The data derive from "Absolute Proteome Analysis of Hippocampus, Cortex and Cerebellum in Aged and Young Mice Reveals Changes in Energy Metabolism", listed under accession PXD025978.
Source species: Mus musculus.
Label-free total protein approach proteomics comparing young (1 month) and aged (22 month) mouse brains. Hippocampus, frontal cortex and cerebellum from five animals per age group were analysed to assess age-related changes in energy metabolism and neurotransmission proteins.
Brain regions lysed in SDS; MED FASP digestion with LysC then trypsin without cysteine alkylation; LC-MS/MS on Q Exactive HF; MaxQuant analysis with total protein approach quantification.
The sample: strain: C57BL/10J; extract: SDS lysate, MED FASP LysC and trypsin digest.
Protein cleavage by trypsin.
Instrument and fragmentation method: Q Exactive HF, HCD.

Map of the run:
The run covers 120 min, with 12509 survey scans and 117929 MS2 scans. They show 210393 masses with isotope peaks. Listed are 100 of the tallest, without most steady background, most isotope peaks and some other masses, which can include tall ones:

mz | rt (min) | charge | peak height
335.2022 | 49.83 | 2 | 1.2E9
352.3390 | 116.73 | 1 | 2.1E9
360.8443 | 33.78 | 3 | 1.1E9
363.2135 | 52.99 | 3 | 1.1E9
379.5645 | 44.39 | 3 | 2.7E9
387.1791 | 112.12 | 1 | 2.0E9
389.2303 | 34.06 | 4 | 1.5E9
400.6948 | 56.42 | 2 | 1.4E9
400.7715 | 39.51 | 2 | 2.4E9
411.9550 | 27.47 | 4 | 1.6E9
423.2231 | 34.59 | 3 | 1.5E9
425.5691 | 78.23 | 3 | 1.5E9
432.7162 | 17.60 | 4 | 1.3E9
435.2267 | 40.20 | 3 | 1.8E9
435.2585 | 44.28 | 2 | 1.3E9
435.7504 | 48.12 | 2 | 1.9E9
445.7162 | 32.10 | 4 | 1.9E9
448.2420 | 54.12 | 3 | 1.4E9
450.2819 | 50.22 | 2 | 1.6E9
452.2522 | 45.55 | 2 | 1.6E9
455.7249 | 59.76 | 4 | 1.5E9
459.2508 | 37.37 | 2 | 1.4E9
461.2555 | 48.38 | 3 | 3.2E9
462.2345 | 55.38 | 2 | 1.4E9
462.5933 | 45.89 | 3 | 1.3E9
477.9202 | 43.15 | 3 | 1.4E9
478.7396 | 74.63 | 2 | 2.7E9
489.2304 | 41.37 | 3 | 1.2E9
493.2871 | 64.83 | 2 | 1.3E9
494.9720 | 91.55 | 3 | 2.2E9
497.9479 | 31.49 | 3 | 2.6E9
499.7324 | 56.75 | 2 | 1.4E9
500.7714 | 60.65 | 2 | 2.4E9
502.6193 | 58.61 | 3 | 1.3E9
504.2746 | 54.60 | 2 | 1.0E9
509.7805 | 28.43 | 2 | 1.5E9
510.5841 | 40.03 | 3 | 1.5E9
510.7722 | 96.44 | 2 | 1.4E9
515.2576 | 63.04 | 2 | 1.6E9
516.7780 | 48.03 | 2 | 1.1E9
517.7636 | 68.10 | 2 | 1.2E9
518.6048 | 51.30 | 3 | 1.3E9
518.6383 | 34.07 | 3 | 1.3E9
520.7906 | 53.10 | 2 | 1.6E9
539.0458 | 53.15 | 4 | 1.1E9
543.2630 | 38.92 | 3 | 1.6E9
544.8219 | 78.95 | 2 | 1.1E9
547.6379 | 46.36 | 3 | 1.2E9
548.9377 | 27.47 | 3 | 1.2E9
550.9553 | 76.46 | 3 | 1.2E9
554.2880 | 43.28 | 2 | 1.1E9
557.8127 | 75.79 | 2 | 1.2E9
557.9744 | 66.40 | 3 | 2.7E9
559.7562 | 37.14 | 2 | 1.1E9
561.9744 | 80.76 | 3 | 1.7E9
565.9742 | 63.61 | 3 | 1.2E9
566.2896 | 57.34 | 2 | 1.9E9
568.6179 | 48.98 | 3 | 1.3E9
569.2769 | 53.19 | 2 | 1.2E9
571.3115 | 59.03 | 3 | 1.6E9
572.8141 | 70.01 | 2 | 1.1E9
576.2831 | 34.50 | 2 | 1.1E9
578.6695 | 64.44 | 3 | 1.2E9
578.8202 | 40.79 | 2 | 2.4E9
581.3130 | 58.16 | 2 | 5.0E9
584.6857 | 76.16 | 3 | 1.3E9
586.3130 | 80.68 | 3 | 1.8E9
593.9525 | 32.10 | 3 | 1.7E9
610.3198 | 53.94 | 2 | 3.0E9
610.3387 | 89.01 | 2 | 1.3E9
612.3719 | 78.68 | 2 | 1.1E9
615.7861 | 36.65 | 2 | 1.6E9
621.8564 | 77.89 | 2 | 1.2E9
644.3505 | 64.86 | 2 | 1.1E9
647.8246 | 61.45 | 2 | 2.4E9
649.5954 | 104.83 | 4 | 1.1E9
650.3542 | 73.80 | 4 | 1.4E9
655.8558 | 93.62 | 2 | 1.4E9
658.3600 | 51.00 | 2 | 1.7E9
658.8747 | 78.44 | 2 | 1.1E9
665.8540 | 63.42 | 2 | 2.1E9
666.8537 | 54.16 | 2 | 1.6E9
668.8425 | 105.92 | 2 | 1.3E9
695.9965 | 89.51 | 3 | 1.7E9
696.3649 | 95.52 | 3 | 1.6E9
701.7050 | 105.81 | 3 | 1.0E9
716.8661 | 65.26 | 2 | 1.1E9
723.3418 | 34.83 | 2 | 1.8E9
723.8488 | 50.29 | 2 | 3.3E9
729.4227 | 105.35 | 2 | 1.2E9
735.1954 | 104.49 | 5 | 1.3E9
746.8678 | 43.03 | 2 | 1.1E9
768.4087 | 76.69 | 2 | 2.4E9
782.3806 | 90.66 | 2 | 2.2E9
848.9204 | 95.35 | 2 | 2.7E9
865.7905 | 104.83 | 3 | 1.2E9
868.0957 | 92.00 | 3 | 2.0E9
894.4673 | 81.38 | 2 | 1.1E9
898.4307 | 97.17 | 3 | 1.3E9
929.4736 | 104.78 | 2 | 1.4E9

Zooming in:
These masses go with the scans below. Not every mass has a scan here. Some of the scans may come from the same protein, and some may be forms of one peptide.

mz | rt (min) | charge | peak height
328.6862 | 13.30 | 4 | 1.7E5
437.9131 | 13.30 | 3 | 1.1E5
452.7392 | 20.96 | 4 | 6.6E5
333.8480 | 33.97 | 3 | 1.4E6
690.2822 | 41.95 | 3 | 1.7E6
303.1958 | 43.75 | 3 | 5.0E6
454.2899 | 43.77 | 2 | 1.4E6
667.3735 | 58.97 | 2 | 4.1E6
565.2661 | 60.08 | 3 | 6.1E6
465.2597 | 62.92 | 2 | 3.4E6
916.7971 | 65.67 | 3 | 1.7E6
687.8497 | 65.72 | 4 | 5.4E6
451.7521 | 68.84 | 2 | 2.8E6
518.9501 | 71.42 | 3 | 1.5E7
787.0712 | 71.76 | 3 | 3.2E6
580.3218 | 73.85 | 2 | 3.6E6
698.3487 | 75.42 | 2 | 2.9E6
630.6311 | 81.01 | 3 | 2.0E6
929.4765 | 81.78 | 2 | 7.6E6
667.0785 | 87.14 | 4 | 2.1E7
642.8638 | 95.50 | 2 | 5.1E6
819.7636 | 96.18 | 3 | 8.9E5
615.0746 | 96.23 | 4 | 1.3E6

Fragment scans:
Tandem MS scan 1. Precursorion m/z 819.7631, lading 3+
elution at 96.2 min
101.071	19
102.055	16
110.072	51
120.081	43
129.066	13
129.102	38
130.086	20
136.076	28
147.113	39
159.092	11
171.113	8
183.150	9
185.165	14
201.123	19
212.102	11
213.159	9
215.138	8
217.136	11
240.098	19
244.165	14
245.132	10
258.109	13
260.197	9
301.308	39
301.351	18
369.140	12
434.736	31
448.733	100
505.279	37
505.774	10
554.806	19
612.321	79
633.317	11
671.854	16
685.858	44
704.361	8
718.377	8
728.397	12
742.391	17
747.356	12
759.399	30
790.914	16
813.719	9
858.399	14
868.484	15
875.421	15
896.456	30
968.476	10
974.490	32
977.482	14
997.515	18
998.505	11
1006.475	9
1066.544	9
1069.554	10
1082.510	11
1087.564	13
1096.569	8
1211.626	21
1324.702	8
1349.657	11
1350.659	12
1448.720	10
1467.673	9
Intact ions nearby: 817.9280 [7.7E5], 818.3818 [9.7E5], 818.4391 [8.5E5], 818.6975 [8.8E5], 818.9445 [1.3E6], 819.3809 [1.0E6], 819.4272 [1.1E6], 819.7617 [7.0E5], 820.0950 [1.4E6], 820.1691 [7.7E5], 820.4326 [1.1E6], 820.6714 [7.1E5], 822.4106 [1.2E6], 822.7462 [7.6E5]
Fragment ions:
101.071,imm(Q)
110.072,imm(H)
120.081,imm(F)
129.102,y1-H2O
130.086,y1-NH3
147.113,y1
185.165,IV-CO internal
201.123,SL internal
213.159,IV internal
448.733,b8^2
505.279,b9^2
554.806,b10^2
612.321,b11^2
633.317,y6
685.858,b12^2
742.391,b13^2
747.356,y7
759.399,b7
858.399,y8-NH3
875.421,y8
896.456,b8
974.490,y9
1069.554,y10-H2O
1087.564,y10
1349.657,y12
1350.659,y12+i
1448.720,y13
Proposed sequence: SVDRTSLHIVDFLVQNSGNLDK, probability 0.99

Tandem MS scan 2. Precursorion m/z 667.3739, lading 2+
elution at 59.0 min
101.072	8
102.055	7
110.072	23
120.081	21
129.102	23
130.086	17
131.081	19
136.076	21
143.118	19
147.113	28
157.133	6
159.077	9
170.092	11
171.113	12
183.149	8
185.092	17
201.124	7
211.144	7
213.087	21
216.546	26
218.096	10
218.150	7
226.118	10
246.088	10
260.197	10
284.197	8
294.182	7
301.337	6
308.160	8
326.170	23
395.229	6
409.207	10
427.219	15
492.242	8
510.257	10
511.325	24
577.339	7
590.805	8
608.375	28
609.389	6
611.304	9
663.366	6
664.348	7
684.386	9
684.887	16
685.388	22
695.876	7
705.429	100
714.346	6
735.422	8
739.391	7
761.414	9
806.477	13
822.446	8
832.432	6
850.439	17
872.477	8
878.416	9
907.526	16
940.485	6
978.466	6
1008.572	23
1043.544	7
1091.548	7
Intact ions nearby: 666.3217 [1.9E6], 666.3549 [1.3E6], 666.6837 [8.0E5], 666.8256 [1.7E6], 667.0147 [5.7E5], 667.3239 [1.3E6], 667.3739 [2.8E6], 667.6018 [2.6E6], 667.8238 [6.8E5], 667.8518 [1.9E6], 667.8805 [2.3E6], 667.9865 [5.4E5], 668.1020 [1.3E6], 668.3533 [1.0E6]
Fragment ions:
129.102,y1-H2O
130.086,y1-NH3
143.118,VA-CO internal
147.113,y1
171.113,VA internal
183.149,PL-CO internal
185.092,a2
201.124,y2-NH3
211.144,PL internal
213.087,b2
218.150,y2
294.182,PPV internal
308.160,b3-H2O
326.170,b3
395.229,y8-NH3^2
409.207,b4-H2O
427.219,b4
510.257,b5-H2O
511.325,y5
608.375,y6
611.304,b6-H2O
705.429,y7
806.477,y8
907.526,y9
1008.572,y10
Proposed sequence: DPLTTTPPPPVAK, probability 0.99

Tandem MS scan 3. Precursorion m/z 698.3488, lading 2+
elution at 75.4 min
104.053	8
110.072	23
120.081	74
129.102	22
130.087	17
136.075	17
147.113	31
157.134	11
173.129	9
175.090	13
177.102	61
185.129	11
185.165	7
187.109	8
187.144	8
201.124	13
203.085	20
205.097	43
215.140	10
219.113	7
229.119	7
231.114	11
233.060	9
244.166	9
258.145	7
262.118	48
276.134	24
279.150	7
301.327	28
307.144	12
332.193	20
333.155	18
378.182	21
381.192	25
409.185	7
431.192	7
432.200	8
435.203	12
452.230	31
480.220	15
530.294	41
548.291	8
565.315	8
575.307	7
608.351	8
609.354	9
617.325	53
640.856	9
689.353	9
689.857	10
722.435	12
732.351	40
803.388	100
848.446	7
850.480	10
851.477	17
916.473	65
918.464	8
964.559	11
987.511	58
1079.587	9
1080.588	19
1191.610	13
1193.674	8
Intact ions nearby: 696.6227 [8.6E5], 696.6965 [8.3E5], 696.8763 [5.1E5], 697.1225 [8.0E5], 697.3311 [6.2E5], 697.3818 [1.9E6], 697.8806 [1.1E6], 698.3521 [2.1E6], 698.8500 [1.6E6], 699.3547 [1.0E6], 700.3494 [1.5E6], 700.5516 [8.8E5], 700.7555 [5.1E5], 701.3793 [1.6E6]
Fragment ions:
120.081,imm(F)
129.102,y1-H2O
130.087,y1-NH3
147.113,y1
157.134,AI-CO internal
177.102,a2
185.129,AI internal
205.097,b2
219.113,FA internal
258.145,y2-NH3
262.118,b3
276.134,GFA internal
332.193,y3
381.192,a4
409.185,b4
452.230,a5
480.220,b5
530.294,y5
617.325,y6
732.351,y7
803.388,y8
916.473,y9
987.511,y10
Proposed sequence: GFGFAIADSPTGQK, probability 0.99

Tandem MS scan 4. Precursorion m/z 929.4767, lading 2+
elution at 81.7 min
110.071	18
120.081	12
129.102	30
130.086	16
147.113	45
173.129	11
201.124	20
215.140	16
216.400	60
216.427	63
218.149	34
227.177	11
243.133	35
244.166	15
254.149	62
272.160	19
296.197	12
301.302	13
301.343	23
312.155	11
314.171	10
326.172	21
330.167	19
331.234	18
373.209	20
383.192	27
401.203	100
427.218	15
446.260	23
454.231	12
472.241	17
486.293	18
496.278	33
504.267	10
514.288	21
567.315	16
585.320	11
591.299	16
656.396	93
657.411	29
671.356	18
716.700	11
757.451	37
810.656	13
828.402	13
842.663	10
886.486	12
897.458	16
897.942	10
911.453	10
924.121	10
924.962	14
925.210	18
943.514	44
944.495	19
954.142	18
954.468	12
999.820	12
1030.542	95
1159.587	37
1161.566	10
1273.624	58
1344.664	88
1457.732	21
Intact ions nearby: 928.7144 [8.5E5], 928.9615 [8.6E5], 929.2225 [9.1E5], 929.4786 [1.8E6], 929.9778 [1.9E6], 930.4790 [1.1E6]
Fragment ions:
129.102,y1-H2O
130.086,y1-NH3
147.113,y1
201.124,y2-NH3
215.140,IE-CO internal
218.149,y2
243.133,IE internal
244.166,a3
254.149,b3-H2O
272.160,b3
312.155,SIE-H2O internal
314.171,EIA internal
326.172,PLD internal
330.167,SIE internal
331.234,y3
373.209,a4
383.192,b4-H2O
401.203,b4
427.218,TPLD internal
446.260,y4
486.293,a5
496.278,b5-H2O
514.288,b5
567.315,b6-H2O
585.320,b6
656.396,y6
757.451,y7
828.402,b8
886.486,y8
943.514,y9
1030.542,y10
1159.587,y11
1273.624,y12
1344.664,y13
1457.732,y14
Proposed sequence: ASIEIANESGETPLDIAK, probability 0.99

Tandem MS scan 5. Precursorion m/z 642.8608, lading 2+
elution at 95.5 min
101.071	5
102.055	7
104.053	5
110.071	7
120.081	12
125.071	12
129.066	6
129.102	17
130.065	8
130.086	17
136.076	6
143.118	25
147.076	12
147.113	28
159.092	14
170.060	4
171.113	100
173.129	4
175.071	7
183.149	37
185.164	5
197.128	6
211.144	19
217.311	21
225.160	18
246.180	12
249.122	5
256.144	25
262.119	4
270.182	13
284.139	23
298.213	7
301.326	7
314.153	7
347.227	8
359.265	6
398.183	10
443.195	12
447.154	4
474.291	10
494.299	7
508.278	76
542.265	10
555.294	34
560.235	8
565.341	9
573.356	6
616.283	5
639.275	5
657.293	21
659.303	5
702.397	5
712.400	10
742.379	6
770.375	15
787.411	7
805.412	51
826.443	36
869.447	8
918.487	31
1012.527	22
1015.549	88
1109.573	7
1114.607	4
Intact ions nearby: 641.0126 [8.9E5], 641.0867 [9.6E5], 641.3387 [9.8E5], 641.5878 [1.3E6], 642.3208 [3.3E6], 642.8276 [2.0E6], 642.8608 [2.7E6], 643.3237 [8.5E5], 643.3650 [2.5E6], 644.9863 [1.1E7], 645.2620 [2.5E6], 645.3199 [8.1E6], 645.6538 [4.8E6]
Fragment ions:
102.055,imm(E)
129.102,y1-H2O
130.086,y1-NH3
143.118,a2
147.113,y1
171.113,b2
183.149,PL-CO internal
197.128,VP internal
211.144,PL internal
246.180,y2
270.182,b3
314.153,PLC internal
359.265,y3
443.195,PLCE internal
447.154,CEVD internal
474.291,y4
508.278,y9^2
542.265,PLCEV internal
573.356,y5
657.293,PLCEVD internal
702.397,y6
787.411,y7-H2O
805.412,y7
918.487,y8
1015.549,y9
1114.607,y10
Proposed sequence: VAVPLCEVDLVK, probability 0.90
Likely interfering peptide: SSPWNFAFTVK (2+, m/z 642.32): b2 175.071, y3 347.227, y4 494.299, y6 712.400, y7 826.443, y8 1012.527, y9 1109.573

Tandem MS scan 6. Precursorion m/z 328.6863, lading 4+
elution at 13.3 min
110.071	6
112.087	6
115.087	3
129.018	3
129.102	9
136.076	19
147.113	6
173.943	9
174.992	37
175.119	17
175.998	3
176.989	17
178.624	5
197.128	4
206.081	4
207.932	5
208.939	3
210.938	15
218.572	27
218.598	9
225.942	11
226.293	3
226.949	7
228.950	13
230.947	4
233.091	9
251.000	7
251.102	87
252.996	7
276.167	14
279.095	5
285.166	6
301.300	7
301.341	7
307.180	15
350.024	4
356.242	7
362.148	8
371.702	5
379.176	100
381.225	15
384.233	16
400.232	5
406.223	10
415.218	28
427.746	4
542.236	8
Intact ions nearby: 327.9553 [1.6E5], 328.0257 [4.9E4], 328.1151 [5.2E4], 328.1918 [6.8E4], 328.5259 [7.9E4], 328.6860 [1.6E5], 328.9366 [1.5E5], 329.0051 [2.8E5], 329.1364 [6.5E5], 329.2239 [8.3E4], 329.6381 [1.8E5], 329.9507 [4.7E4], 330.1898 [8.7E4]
Fragment ions:
112.087,imm(R-NH3)
175.119,y1
285.166,b3
307.180,y6^2
356.242,a4
371.702,y7^2
384.233,b4
400.232,y4
415.218,y8^2
Proposed sequence: GRAVVSEGRPGAR, probability 0.90

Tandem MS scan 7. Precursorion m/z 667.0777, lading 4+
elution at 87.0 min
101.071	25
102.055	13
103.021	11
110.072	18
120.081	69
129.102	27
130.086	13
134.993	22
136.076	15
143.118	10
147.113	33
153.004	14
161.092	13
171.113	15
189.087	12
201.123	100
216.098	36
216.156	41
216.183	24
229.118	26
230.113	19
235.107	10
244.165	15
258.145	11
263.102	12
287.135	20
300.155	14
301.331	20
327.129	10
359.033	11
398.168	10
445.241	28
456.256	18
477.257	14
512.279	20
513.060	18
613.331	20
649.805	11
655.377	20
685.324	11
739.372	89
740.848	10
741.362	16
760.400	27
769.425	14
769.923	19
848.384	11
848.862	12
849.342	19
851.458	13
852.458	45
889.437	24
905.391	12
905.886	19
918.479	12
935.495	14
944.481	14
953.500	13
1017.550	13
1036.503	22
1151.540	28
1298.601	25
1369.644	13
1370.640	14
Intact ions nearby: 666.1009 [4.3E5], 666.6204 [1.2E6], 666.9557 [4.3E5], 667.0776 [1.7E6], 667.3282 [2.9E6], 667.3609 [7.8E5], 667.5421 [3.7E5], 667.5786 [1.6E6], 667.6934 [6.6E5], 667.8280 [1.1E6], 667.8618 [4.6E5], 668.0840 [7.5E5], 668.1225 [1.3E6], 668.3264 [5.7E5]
Fragment ions: none
Proposed sequence: unassigned

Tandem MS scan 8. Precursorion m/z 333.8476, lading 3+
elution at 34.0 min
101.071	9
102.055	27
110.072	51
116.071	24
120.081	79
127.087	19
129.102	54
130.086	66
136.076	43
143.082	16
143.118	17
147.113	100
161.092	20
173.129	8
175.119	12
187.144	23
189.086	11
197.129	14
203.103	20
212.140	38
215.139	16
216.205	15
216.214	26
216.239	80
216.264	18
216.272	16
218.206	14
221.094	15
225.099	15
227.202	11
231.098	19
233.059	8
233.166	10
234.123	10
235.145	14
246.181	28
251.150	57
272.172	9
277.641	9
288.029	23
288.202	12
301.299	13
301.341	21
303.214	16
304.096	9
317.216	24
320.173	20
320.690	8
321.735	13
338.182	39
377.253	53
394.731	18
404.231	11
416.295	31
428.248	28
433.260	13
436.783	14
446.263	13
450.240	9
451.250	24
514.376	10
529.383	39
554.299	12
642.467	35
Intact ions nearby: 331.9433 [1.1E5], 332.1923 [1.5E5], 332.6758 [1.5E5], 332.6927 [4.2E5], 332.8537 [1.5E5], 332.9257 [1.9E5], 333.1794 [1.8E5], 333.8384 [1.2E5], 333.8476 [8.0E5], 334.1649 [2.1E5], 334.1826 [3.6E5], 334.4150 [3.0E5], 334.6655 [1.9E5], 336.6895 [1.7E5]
Fragment ions:
102.055,imm(E)
110.072,imm(H)
129.102,y1-H2O
130.086,y1-NH3
147.113,y1
246.181,y2
251.150,b2
277.641,b5^2
304.096,CEA internal
317.216,y3
320.173,b3-H2O
338.182,b3
428.248,y4-H2O
433.260,b4-H2O
446.263,y4
Proposed sequence: LHSLCEAVK, probability 0.99

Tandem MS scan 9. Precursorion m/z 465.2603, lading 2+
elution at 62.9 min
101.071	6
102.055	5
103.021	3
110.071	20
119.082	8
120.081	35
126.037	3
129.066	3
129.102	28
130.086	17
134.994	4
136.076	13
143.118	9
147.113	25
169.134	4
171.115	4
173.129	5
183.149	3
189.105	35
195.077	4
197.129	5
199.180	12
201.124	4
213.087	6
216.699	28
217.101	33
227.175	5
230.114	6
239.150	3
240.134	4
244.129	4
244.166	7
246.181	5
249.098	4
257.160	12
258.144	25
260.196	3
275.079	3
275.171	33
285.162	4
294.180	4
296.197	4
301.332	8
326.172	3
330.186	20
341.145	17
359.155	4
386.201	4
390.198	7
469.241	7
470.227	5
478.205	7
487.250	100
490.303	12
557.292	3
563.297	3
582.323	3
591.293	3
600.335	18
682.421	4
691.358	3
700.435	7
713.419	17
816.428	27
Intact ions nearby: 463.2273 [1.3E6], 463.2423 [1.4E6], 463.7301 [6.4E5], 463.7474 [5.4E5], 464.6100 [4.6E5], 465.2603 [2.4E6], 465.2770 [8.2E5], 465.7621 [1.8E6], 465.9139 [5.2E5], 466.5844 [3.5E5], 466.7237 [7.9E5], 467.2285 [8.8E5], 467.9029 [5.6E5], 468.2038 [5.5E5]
Fragment ions:
101.071,imm(Q)
129.102,y1-H2O
130.086,y1-NH3
147.113,y1
189.105,a2
199.180,LL-CO internal
213.087,PD internal
217.101,b2
227.175,LL internal
244.129,y4^2
257.160,y2-H2O
258.144,y2-NH3
275.171,y2
326.172,LPD internal
330.186,b3
341.145,PDQ internal
390.198,y3
469.241,y4-H2O
470.227,y4-NH3
487.250,y4
582.323,y5-H2O
600.335,y5
713.419,y6
816.428,y7
Proposed sequence: ICLLPDQK, probability 0.99

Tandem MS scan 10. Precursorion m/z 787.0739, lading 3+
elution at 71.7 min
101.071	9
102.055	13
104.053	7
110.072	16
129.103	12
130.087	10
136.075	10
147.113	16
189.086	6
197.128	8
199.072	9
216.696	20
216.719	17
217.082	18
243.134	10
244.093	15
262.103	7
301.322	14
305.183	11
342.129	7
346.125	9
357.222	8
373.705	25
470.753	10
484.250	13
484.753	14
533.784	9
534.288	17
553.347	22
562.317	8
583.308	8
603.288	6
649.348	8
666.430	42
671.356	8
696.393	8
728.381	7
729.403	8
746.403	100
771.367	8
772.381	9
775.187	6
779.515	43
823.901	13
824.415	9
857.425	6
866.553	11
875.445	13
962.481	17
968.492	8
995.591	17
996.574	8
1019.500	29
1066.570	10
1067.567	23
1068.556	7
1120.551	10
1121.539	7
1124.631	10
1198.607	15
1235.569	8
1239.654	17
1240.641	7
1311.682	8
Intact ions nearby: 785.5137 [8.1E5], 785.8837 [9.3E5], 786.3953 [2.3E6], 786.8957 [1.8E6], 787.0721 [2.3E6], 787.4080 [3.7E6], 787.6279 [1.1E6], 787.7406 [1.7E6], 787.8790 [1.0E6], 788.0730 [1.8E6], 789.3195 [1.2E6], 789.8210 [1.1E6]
Fragment ions:
102.055,imm(E)
129.103,y1-H2O
130.087,y1-NH3
147.113,y1
189.086,SE-CO internal
197.128,PV internal
199.072,SE-H2O internal
217.082,SE internal
305.183,y3
346.125,SEE internal
357.222,b3
373.705,y8^2
553.347,b5
562.317,y6
649.348,y7
666.430,b6
746.403,y8
779.515,b7
857.425,y9-H2O
866.553,b8
875.445,y9
962.481,y10
995.591,b9
1019.500,y11
1120.551,y12
1124.631,b10
1235.569,y13
1239.654,b11
Proposed sequence: SRIPVLLSEEDTGSEPSGSLSAK, probability 0.99

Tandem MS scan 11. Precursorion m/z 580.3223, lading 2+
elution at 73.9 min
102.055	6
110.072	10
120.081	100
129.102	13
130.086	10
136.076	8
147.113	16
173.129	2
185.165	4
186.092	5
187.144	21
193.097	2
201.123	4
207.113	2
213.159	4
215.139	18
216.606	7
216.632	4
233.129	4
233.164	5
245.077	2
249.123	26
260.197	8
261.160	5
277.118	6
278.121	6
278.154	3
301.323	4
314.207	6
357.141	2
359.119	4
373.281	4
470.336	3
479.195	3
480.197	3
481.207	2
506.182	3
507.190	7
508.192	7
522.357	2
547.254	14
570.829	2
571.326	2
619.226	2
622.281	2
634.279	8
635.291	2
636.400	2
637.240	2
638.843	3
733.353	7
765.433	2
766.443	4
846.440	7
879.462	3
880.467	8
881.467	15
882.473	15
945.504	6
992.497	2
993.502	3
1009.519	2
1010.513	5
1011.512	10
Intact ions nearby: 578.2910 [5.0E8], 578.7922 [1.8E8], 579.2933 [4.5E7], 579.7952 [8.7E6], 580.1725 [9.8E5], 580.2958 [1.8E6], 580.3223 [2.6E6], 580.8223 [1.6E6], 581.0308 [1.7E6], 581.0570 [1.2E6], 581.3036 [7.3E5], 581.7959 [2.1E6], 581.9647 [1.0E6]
Fragment ions:
129.102,y1-H2O
130.086,y1-NH3
147.113,y1
187.144,a2
215.139,b2
278.154,y2
314.207,b3
357.141,SPGD internal
547.254,y5
634.279,y6
733.353,y7
846.440,y8
945.504,y9
Proposed sequence: TLVLVSPGDMK, probability 0.99

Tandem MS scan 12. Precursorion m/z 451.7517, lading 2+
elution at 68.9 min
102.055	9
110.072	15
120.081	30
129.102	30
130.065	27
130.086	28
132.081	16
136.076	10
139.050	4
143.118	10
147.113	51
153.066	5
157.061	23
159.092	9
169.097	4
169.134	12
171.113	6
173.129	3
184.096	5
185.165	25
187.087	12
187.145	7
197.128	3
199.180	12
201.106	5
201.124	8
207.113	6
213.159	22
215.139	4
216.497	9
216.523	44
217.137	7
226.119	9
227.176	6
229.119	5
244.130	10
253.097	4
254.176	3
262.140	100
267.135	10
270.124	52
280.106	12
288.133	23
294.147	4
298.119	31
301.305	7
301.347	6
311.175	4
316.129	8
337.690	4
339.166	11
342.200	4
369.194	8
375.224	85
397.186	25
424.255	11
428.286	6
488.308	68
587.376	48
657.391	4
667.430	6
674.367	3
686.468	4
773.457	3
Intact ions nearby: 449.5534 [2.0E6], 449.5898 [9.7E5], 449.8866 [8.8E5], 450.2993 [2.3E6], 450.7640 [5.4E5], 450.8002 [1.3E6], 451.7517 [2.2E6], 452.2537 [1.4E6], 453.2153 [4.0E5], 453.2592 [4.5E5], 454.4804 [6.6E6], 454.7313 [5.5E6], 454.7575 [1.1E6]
Fragment ions:
102.055,a1
129.102,y1-H2O
130.086,y1-NH3
147.113,y1
159.092,imm(W)
185.165,VI-CO internal
199.180,II-CO internal
201.124,ID-CO internal
213.159,VI internal
227.176,II internal
229.119,ID internal
244.130,y2-H2O
262.140,y2
288.133,a2
298.119,b2-H2O
316.129,b2
342.200,IID internal
375.224,y3
397.186,b3-H2O
488.308,y4
587.376,y5
773.457,y6
Proposed sequence: EWVIIDK, probability 0.95

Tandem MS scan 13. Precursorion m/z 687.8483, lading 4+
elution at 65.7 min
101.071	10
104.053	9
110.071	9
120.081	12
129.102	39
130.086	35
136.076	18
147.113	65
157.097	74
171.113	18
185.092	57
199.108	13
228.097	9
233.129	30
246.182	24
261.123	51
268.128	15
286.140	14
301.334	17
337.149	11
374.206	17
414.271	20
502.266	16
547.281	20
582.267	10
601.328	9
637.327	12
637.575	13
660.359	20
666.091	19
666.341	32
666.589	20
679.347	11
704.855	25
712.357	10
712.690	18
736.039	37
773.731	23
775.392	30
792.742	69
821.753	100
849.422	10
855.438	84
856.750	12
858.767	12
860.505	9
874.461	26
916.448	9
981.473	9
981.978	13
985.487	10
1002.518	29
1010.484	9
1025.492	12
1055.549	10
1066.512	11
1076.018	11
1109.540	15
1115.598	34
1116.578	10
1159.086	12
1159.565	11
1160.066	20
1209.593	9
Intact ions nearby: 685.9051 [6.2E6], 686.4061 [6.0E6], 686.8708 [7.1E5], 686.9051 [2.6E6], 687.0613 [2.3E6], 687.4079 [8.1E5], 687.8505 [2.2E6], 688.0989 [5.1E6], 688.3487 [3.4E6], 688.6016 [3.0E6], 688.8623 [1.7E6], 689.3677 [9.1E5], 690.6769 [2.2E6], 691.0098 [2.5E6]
Fragment ions:
104.053,imm(M)
120.081,imm(F)
129.102,y1-H2O
130.086,y1-NH3
136.076,imm(Y)
147.113,y1
157.097,a2
171.113,GL internal
185.092,b2
199.108,PT internal
246.182,y2
268.128,b3-H2O
286.140,b3
414.271,y4
666.091,y25^4
666.341,y25^4+i
666.589,y25^4+2i
704.855,y12^2
712.357,y19^3
712.690,y19^3+i
736.039,y20^3
773.731,y21^3
792.742,y22^3
821.753,y23^3
855.438,y24^3
Proposed sequence: SPTSGLATRTPEAAPGFYRNEMPAVK, probability 0.90

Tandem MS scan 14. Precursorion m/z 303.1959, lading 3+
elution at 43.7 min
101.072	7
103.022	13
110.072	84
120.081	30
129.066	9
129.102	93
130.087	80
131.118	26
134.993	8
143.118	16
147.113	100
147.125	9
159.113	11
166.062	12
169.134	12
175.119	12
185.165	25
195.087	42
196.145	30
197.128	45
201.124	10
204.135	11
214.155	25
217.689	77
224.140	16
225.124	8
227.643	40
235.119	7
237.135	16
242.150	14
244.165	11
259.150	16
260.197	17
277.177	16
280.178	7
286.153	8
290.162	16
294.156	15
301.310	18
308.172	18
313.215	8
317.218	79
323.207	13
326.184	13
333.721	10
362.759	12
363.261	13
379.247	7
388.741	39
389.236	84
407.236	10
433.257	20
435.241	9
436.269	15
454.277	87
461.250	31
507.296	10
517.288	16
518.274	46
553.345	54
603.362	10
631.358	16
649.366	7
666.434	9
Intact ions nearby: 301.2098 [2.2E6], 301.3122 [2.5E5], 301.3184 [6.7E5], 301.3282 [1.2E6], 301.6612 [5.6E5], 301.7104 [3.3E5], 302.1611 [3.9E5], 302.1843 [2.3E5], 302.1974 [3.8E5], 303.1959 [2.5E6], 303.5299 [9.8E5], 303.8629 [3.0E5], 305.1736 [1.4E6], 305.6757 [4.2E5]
Fragment ions:
101.072,imm(Q)
110.072,imm(H)
129.102,y1-H2O
130.087,y1-NH3
147.113,y1
159.113,y3^2
195.087,HG internal
214.155,a2
224.140,b2-H2O
225.124,b2-NH3
227.643,y4^2
237.135,VH internal
242.150,b2
260.197,y2
277.177,y5^2
294.156,VHG internal
308.172,HGL internal
317.218,y3
333.721,y6^2
389.236,y7-NH3^2
436.269,y4-H2O
454.277,y4
553.345,y5
631.358,b6-NH3
666.434,y6
Proposed sequence: IQLVHGLK, probability 0.98

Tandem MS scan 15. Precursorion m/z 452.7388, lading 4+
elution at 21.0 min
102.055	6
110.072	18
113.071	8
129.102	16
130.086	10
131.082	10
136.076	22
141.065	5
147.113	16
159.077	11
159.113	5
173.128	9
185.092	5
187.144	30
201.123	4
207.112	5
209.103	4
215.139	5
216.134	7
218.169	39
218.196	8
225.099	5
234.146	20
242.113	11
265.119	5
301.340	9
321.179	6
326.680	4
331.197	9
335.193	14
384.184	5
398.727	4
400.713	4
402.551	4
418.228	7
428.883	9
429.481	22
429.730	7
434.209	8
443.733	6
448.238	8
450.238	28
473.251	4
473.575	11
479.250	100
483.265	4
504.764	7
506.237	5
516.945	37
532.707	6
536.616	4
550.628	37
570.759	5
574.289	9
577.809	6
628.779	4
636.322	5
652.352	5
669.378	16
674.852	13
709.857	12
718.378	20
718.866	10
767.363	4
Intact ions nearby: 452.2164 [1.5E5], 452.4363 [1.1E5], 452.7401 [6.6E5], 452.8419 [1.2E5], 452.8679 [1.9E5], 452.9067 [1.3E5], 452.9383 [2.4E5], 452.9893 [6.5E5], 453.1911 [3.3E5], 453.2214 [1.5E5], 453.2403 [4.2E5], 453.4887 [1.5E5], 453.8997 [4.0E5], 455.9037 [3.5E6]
Fragment ions:
110.072,imm(H)
131.082,a2
141.065,b2-H2O
159.077,b2
173.128,IS-CO internal
185.092,SP internal
187.144,TI-CO internal
201.123,IS internal
209.103,HA internal
215.139,TI internal
242.113,b3-H2O
326.680,y6-NH3^2
335.193,y6^2
400.713,b8^2
448.238,precursor-H2O^4
450.238,y12^3
479.250,y13^3
504.764,b10^2
516.945,y14^3
550.628,y15^3
652.352,y6-NH3
669.378,y6
674.852,y12^2
709.857,y13-NH3^2
718.378,y13^2
Proposed sequence: GTTISPSRHAMPGSRPR, probability 0.90

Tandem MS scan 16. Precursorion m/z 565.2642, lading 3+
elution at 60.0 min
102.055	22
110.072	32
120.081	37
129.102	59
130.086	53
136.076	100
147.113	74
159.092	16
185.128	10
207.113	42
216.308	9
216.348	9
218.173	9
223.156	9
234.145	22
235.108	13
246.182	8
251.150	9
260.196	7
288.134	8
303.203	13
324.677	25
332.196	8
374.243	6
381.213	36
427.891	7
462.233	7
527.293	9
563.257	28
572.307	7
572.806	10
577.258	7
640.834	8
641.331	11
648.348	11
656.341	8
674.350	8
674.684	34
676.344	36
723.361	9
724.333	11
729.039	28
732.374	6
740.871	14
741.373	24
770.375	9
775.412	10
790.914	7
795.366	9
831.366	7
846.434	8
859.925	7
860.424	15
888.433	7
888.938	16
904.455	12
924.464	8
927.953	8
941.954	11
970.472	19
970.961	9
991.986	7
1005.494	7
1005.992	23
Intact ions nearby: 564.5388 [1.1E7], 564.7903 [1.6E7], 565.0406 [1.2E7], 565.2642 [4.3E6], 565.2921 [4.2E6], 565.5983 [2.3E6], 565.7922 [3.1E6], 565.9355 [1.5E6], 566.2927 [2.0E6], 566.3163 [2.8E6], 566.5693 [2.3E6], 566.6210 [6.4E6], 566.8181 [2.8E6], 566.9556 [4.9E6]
Fragment ions:
102.055,a1
120.081,imm(F)
129.102,y1-H2O
130.086,y1-NH3
147.113,y1
159.092,imm(W)
462.233,y3
527.293,b5
577.258,y4
656.341,b6
724.333,y5
770.375,b7
795.366,y6
970.472,b9
Proposed sequence: ERGIAENEAFDWEK, probability 0.99
Likely interfering peptide: AYGRDIVEAHYRACLYAGVK (4+, m/z 564.54): b2 235.108, y2 246.182, y3 303.203, b5 563.257, b6 676.344, b7 775.412, b8 904.455

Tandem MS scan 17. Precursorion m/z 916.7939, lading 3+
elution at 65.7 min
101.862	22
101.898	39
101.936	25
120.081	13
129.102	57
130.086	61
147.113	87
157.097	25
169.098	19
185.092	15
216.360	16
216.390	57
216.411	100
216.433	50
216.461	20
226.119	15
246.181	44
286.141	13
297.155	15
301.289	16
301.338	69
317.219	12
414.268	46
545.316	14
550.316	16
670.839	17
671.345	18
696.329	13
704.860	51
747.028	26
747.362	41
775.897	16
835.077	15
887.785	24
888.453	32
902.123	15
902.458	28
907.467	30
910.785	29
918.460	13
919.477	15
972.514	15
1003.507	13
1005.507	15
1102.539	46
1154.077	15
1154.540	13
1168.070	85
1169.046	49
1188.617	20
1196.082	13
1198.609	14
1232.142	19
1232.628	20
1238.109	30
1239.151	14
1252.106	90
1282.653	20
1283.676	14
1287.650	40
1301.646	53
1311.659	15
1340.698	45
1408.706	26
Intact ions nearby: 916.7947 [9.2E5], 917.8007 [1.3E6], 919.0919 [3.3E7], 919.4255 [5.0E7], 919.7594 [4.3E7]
The same neutral mass as scan 13, in a different charge state and at about the same time. The peaks in common include scan 13's b2, b3, y1, y2, y4 and y12^2.
Fragment ions:
120.081,imm(F)
129.102,y1-H2O
130.086,y1-NH3
147.113,y1
157.097,a2
169.098,AP internal
185.092,b2
226.119,APG internal
246.181,y2
286.141,b3
297.155,AAPG internal
317.219,y3
414.268,y4
545.316,y5
670.839,b14^2
671.345,b14^2+i
704.860,y12^2
775.897,y14^2
887.785,y25^3
910.785,precursor-H2O^3
972.514,b10
1102.539,b21^2
1168.070,b22^2
1188.617,y22^2
1198.609,b12
1232.142,y23^2
1252.106,b24^2
1282.653,y24^2
1301.646,b25^2
1311.659,y11
1340.698,b14
1408.706,y12
Proposed sequence: SPTSGLATRTPEAAPGFYRNEMPAVK, probability 0.90

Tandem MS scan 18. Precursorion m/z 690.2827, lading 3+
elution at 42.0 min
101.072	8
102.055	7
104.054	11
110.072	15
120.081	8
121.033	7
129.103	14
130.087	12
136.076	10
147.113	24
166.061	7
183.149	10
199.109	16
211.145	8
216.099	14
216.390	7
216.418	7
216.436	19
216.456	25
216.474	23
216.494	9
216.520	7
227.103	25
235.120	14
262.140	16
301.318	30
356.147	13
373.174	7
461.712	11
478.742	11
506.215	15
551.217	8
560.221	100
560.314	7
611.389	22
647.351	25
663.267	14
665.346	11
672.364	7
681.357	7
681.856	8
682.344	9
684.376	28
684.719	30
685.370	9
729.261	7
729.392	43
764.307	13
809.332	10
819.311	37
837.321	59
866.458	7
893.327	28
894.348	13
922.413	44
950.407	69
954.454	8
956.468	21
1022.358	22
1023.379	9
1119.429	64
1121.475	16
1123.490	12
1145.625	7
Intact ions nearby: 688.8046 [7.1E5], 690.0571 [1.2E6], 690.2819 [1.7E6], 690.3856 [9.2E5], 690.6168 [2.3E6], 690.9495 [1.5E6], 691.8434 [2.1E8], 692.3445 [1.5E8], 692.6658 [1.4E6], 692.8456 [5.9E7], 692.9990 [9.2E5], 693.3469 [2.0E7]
Fragment ions:
102.055,imm(E)
104.054,imm(M)
129.103,y1-H2O
130.087,y1-NH3
147.113,y1
183.149,LP-CO internal
199.109,PE-CO internal
211.145,LP internal
227.103,PE internal
262.140,y2
356.147,PEE internal
373.174,y3-H2O
506.215,y4
551.217,y9-H2O^2
560.221,y9^2
663.267,b5
729.261,PEEEED internal
764.307,y6
809.332,a7
819.311,b7-H2O
837.321,b7
893.327,y7
922.413,a8
950.407,b8
1119.429,y9
Proposed sequence: MERMDSSLPEEEEDEDK, probability 0.99

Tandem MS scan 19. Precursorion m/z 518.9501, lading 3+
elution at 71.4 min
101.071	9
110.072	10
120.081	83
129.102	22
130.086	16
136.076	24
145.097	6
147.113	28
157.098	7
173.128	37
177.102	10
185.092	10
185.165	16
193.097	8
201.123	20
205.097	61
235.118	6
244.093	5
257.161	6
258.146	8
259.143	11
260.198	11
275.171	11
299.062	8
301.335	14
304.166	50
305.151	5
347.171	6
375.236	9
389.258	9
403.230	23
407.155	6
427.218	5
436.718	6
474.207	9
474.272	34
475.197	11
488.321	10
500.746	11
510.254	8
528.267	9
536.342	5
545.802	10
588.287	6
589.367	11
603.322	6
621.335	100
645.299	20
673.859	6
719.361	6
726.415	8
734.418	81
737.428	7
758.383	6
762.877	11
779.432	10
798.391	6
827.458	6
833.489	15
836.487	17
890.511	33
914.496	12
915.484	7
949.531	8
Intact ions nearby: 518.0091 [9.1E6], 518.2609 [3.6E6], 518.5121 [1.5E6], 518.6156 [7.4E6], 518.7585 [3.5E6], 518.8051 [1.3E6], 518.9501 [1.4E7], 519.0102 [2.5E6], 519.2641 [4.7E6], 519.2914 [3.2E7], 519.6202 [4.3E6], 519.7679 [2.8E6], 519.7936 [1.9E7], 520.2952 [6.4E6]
Fragment ions:
110.072,imm(H)
129.102,y1-H2O
130.086,y1-NH3
147.113,y1
157.098,a2
185.092,b2
260.198,y2
427.218,b4
510.254,b5-H2O
528.267,b5
726.415,y6
827.458,y7
914.496,y8
Proposed sequence: PSIETLSTDLHTIK, probability 0.90

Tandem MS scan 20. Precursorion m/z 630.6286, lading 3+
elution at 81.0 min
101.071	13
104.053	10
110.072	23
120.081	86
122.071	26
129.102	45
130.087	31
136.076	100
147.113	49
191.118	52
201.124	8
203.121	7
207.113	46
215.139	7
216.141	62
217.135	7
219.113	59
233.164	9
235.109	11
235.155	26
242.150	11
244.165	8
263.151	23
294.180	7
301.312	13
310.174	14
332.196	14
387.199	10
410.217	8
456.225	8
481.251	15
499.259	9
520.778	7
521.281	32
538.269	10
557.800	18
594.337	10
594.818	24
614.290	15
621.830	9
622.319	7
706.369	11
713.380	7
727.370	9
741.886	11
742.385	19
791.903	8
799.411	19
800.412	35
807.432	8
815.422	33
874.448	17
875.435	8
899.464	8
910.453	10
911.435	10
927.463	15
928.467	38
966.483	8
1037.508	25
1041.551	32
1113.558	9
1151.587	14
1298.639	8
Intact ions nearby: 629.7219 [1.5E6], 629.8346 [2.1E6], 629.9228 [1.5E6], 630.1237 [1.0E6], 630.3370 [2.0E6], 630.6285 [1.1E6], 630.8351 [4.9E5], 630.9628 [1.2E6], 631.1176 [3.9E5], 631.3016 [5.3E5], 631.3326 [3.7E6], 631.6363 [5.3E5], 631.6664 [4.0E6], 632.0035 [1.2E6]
Fragment ions:
104.053,imm(M)
110.072,imm(H)
120.081,imm(F)
129.102,y1-H2O
130.087,y1-NH3
136.076,imm(Y)
147.113,y1
207.113,a2
235.109,b2
481.251,y4-H2O
499.259,y4
614.290,y5
727.370,y6
874.448,y7
1037.508,y8
Proposed sequence: AYTDTGMIYFIDHNTK, probability 0.90

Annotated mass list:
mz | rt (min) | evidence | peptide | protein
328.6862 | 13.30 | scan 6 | GRAVVSEGRPGAR | Ttbk1
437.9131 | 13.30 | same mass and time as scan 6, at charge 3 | GRAVVSEGRPGAR | Ttbk1
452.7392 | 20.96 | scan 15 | GTTISPSRHAMPGSRPR | Ttbk1
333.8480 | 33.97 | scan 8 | LHSLCEAVK | Asap2
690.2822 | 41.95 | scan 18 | MERMDSSLPEEEEDEDK | Magi3
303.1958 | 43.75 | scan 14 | IQLVHGLK | Syt17
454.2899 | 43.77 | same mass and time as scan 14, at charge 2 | IQLVHGLK | Syt17
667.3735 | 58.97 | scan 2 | DPLTTTPPPPVAK | Asap2
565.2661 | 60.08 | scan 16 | ERGIAENEAFDWEK | Ttbk1
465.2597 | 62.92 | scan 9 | ICLLPDQK | Syt17
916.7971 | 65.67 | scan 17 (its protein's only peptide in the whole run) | SPTSGLATRTPEAAPGFYRNEMPAVK | Stxbp5l (rests on one peptide)
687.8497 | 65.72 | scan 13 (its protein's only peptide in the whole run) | SPTSGLATRTPEAAPGFYRNEMPAVK | Stxbp5l (rests on one peptide)
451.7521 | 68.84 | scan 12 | EWVIIDK | Ttbk1 (or a close relative)
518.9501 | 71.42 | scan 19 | PSIETLSTDLHTIK | Asap2
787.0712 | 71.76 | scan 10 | SRIPVLLSEEDTGSEPSGSLSAK | Ttbk1
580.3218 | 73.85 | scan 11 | TLVLVSPGDMK | Ttbk1
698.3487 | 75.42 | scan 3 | GFGFAIADSPTGQK | Magi3
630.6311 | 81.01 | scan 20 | AYTDTGMIYFIDHNTK | Magi3
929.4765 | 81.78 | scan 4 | ASIEIANESGETPLDIAK | Asap2
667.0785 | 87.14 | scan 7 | not assigned | -
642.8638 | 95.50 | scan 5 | VAVPLCEVDLVK | Syt17
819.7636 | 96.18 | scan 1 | SVDRTSLHIVDFLVQNSGNLDK | Asap2
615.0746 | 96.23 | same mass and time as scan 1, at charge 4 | SVDRTSLHIVDFLVQNSGNLDK | Asap2

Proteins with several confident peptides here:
- Scans 1, 2, 4, 8 and 19: 5 peptides of Arf-GAP with SH3 domain, ANK repeat and PH domain-containing protein 2 (Asap2, Q7SIG6). These scans cover residues 243-256, 550-558, 598-619, 648-665 and 798-810 of its 958 residues.
- Scans 3, 18 and 20: 3 peptides of Membrane-associated guanylate kinase, WW and PDZ domain-containing protein 3 (Magi3, Q9EQJ9). These scans cover residues 231-247, 305-320 and 590-603 of its 1476 residues.
- Scans 5, 9 and 14: 3 peptides of Synaptotagmin-17 (Syt17, Q920M7). These scans cover residues 229-236, 289-300 and 359-366 of its 470 residues.
- Scans 6, 10, 11, 12, 15 and 16: 6 peptides of Tau-tubulin kinase 1 (Ttbk1, Q6PCN3). These scans cover residues 299-312, 543-549, 829-839, 1030-1069 and 1296-1308 of its 1308 residues. 1 of the peptides could also come from a close relative.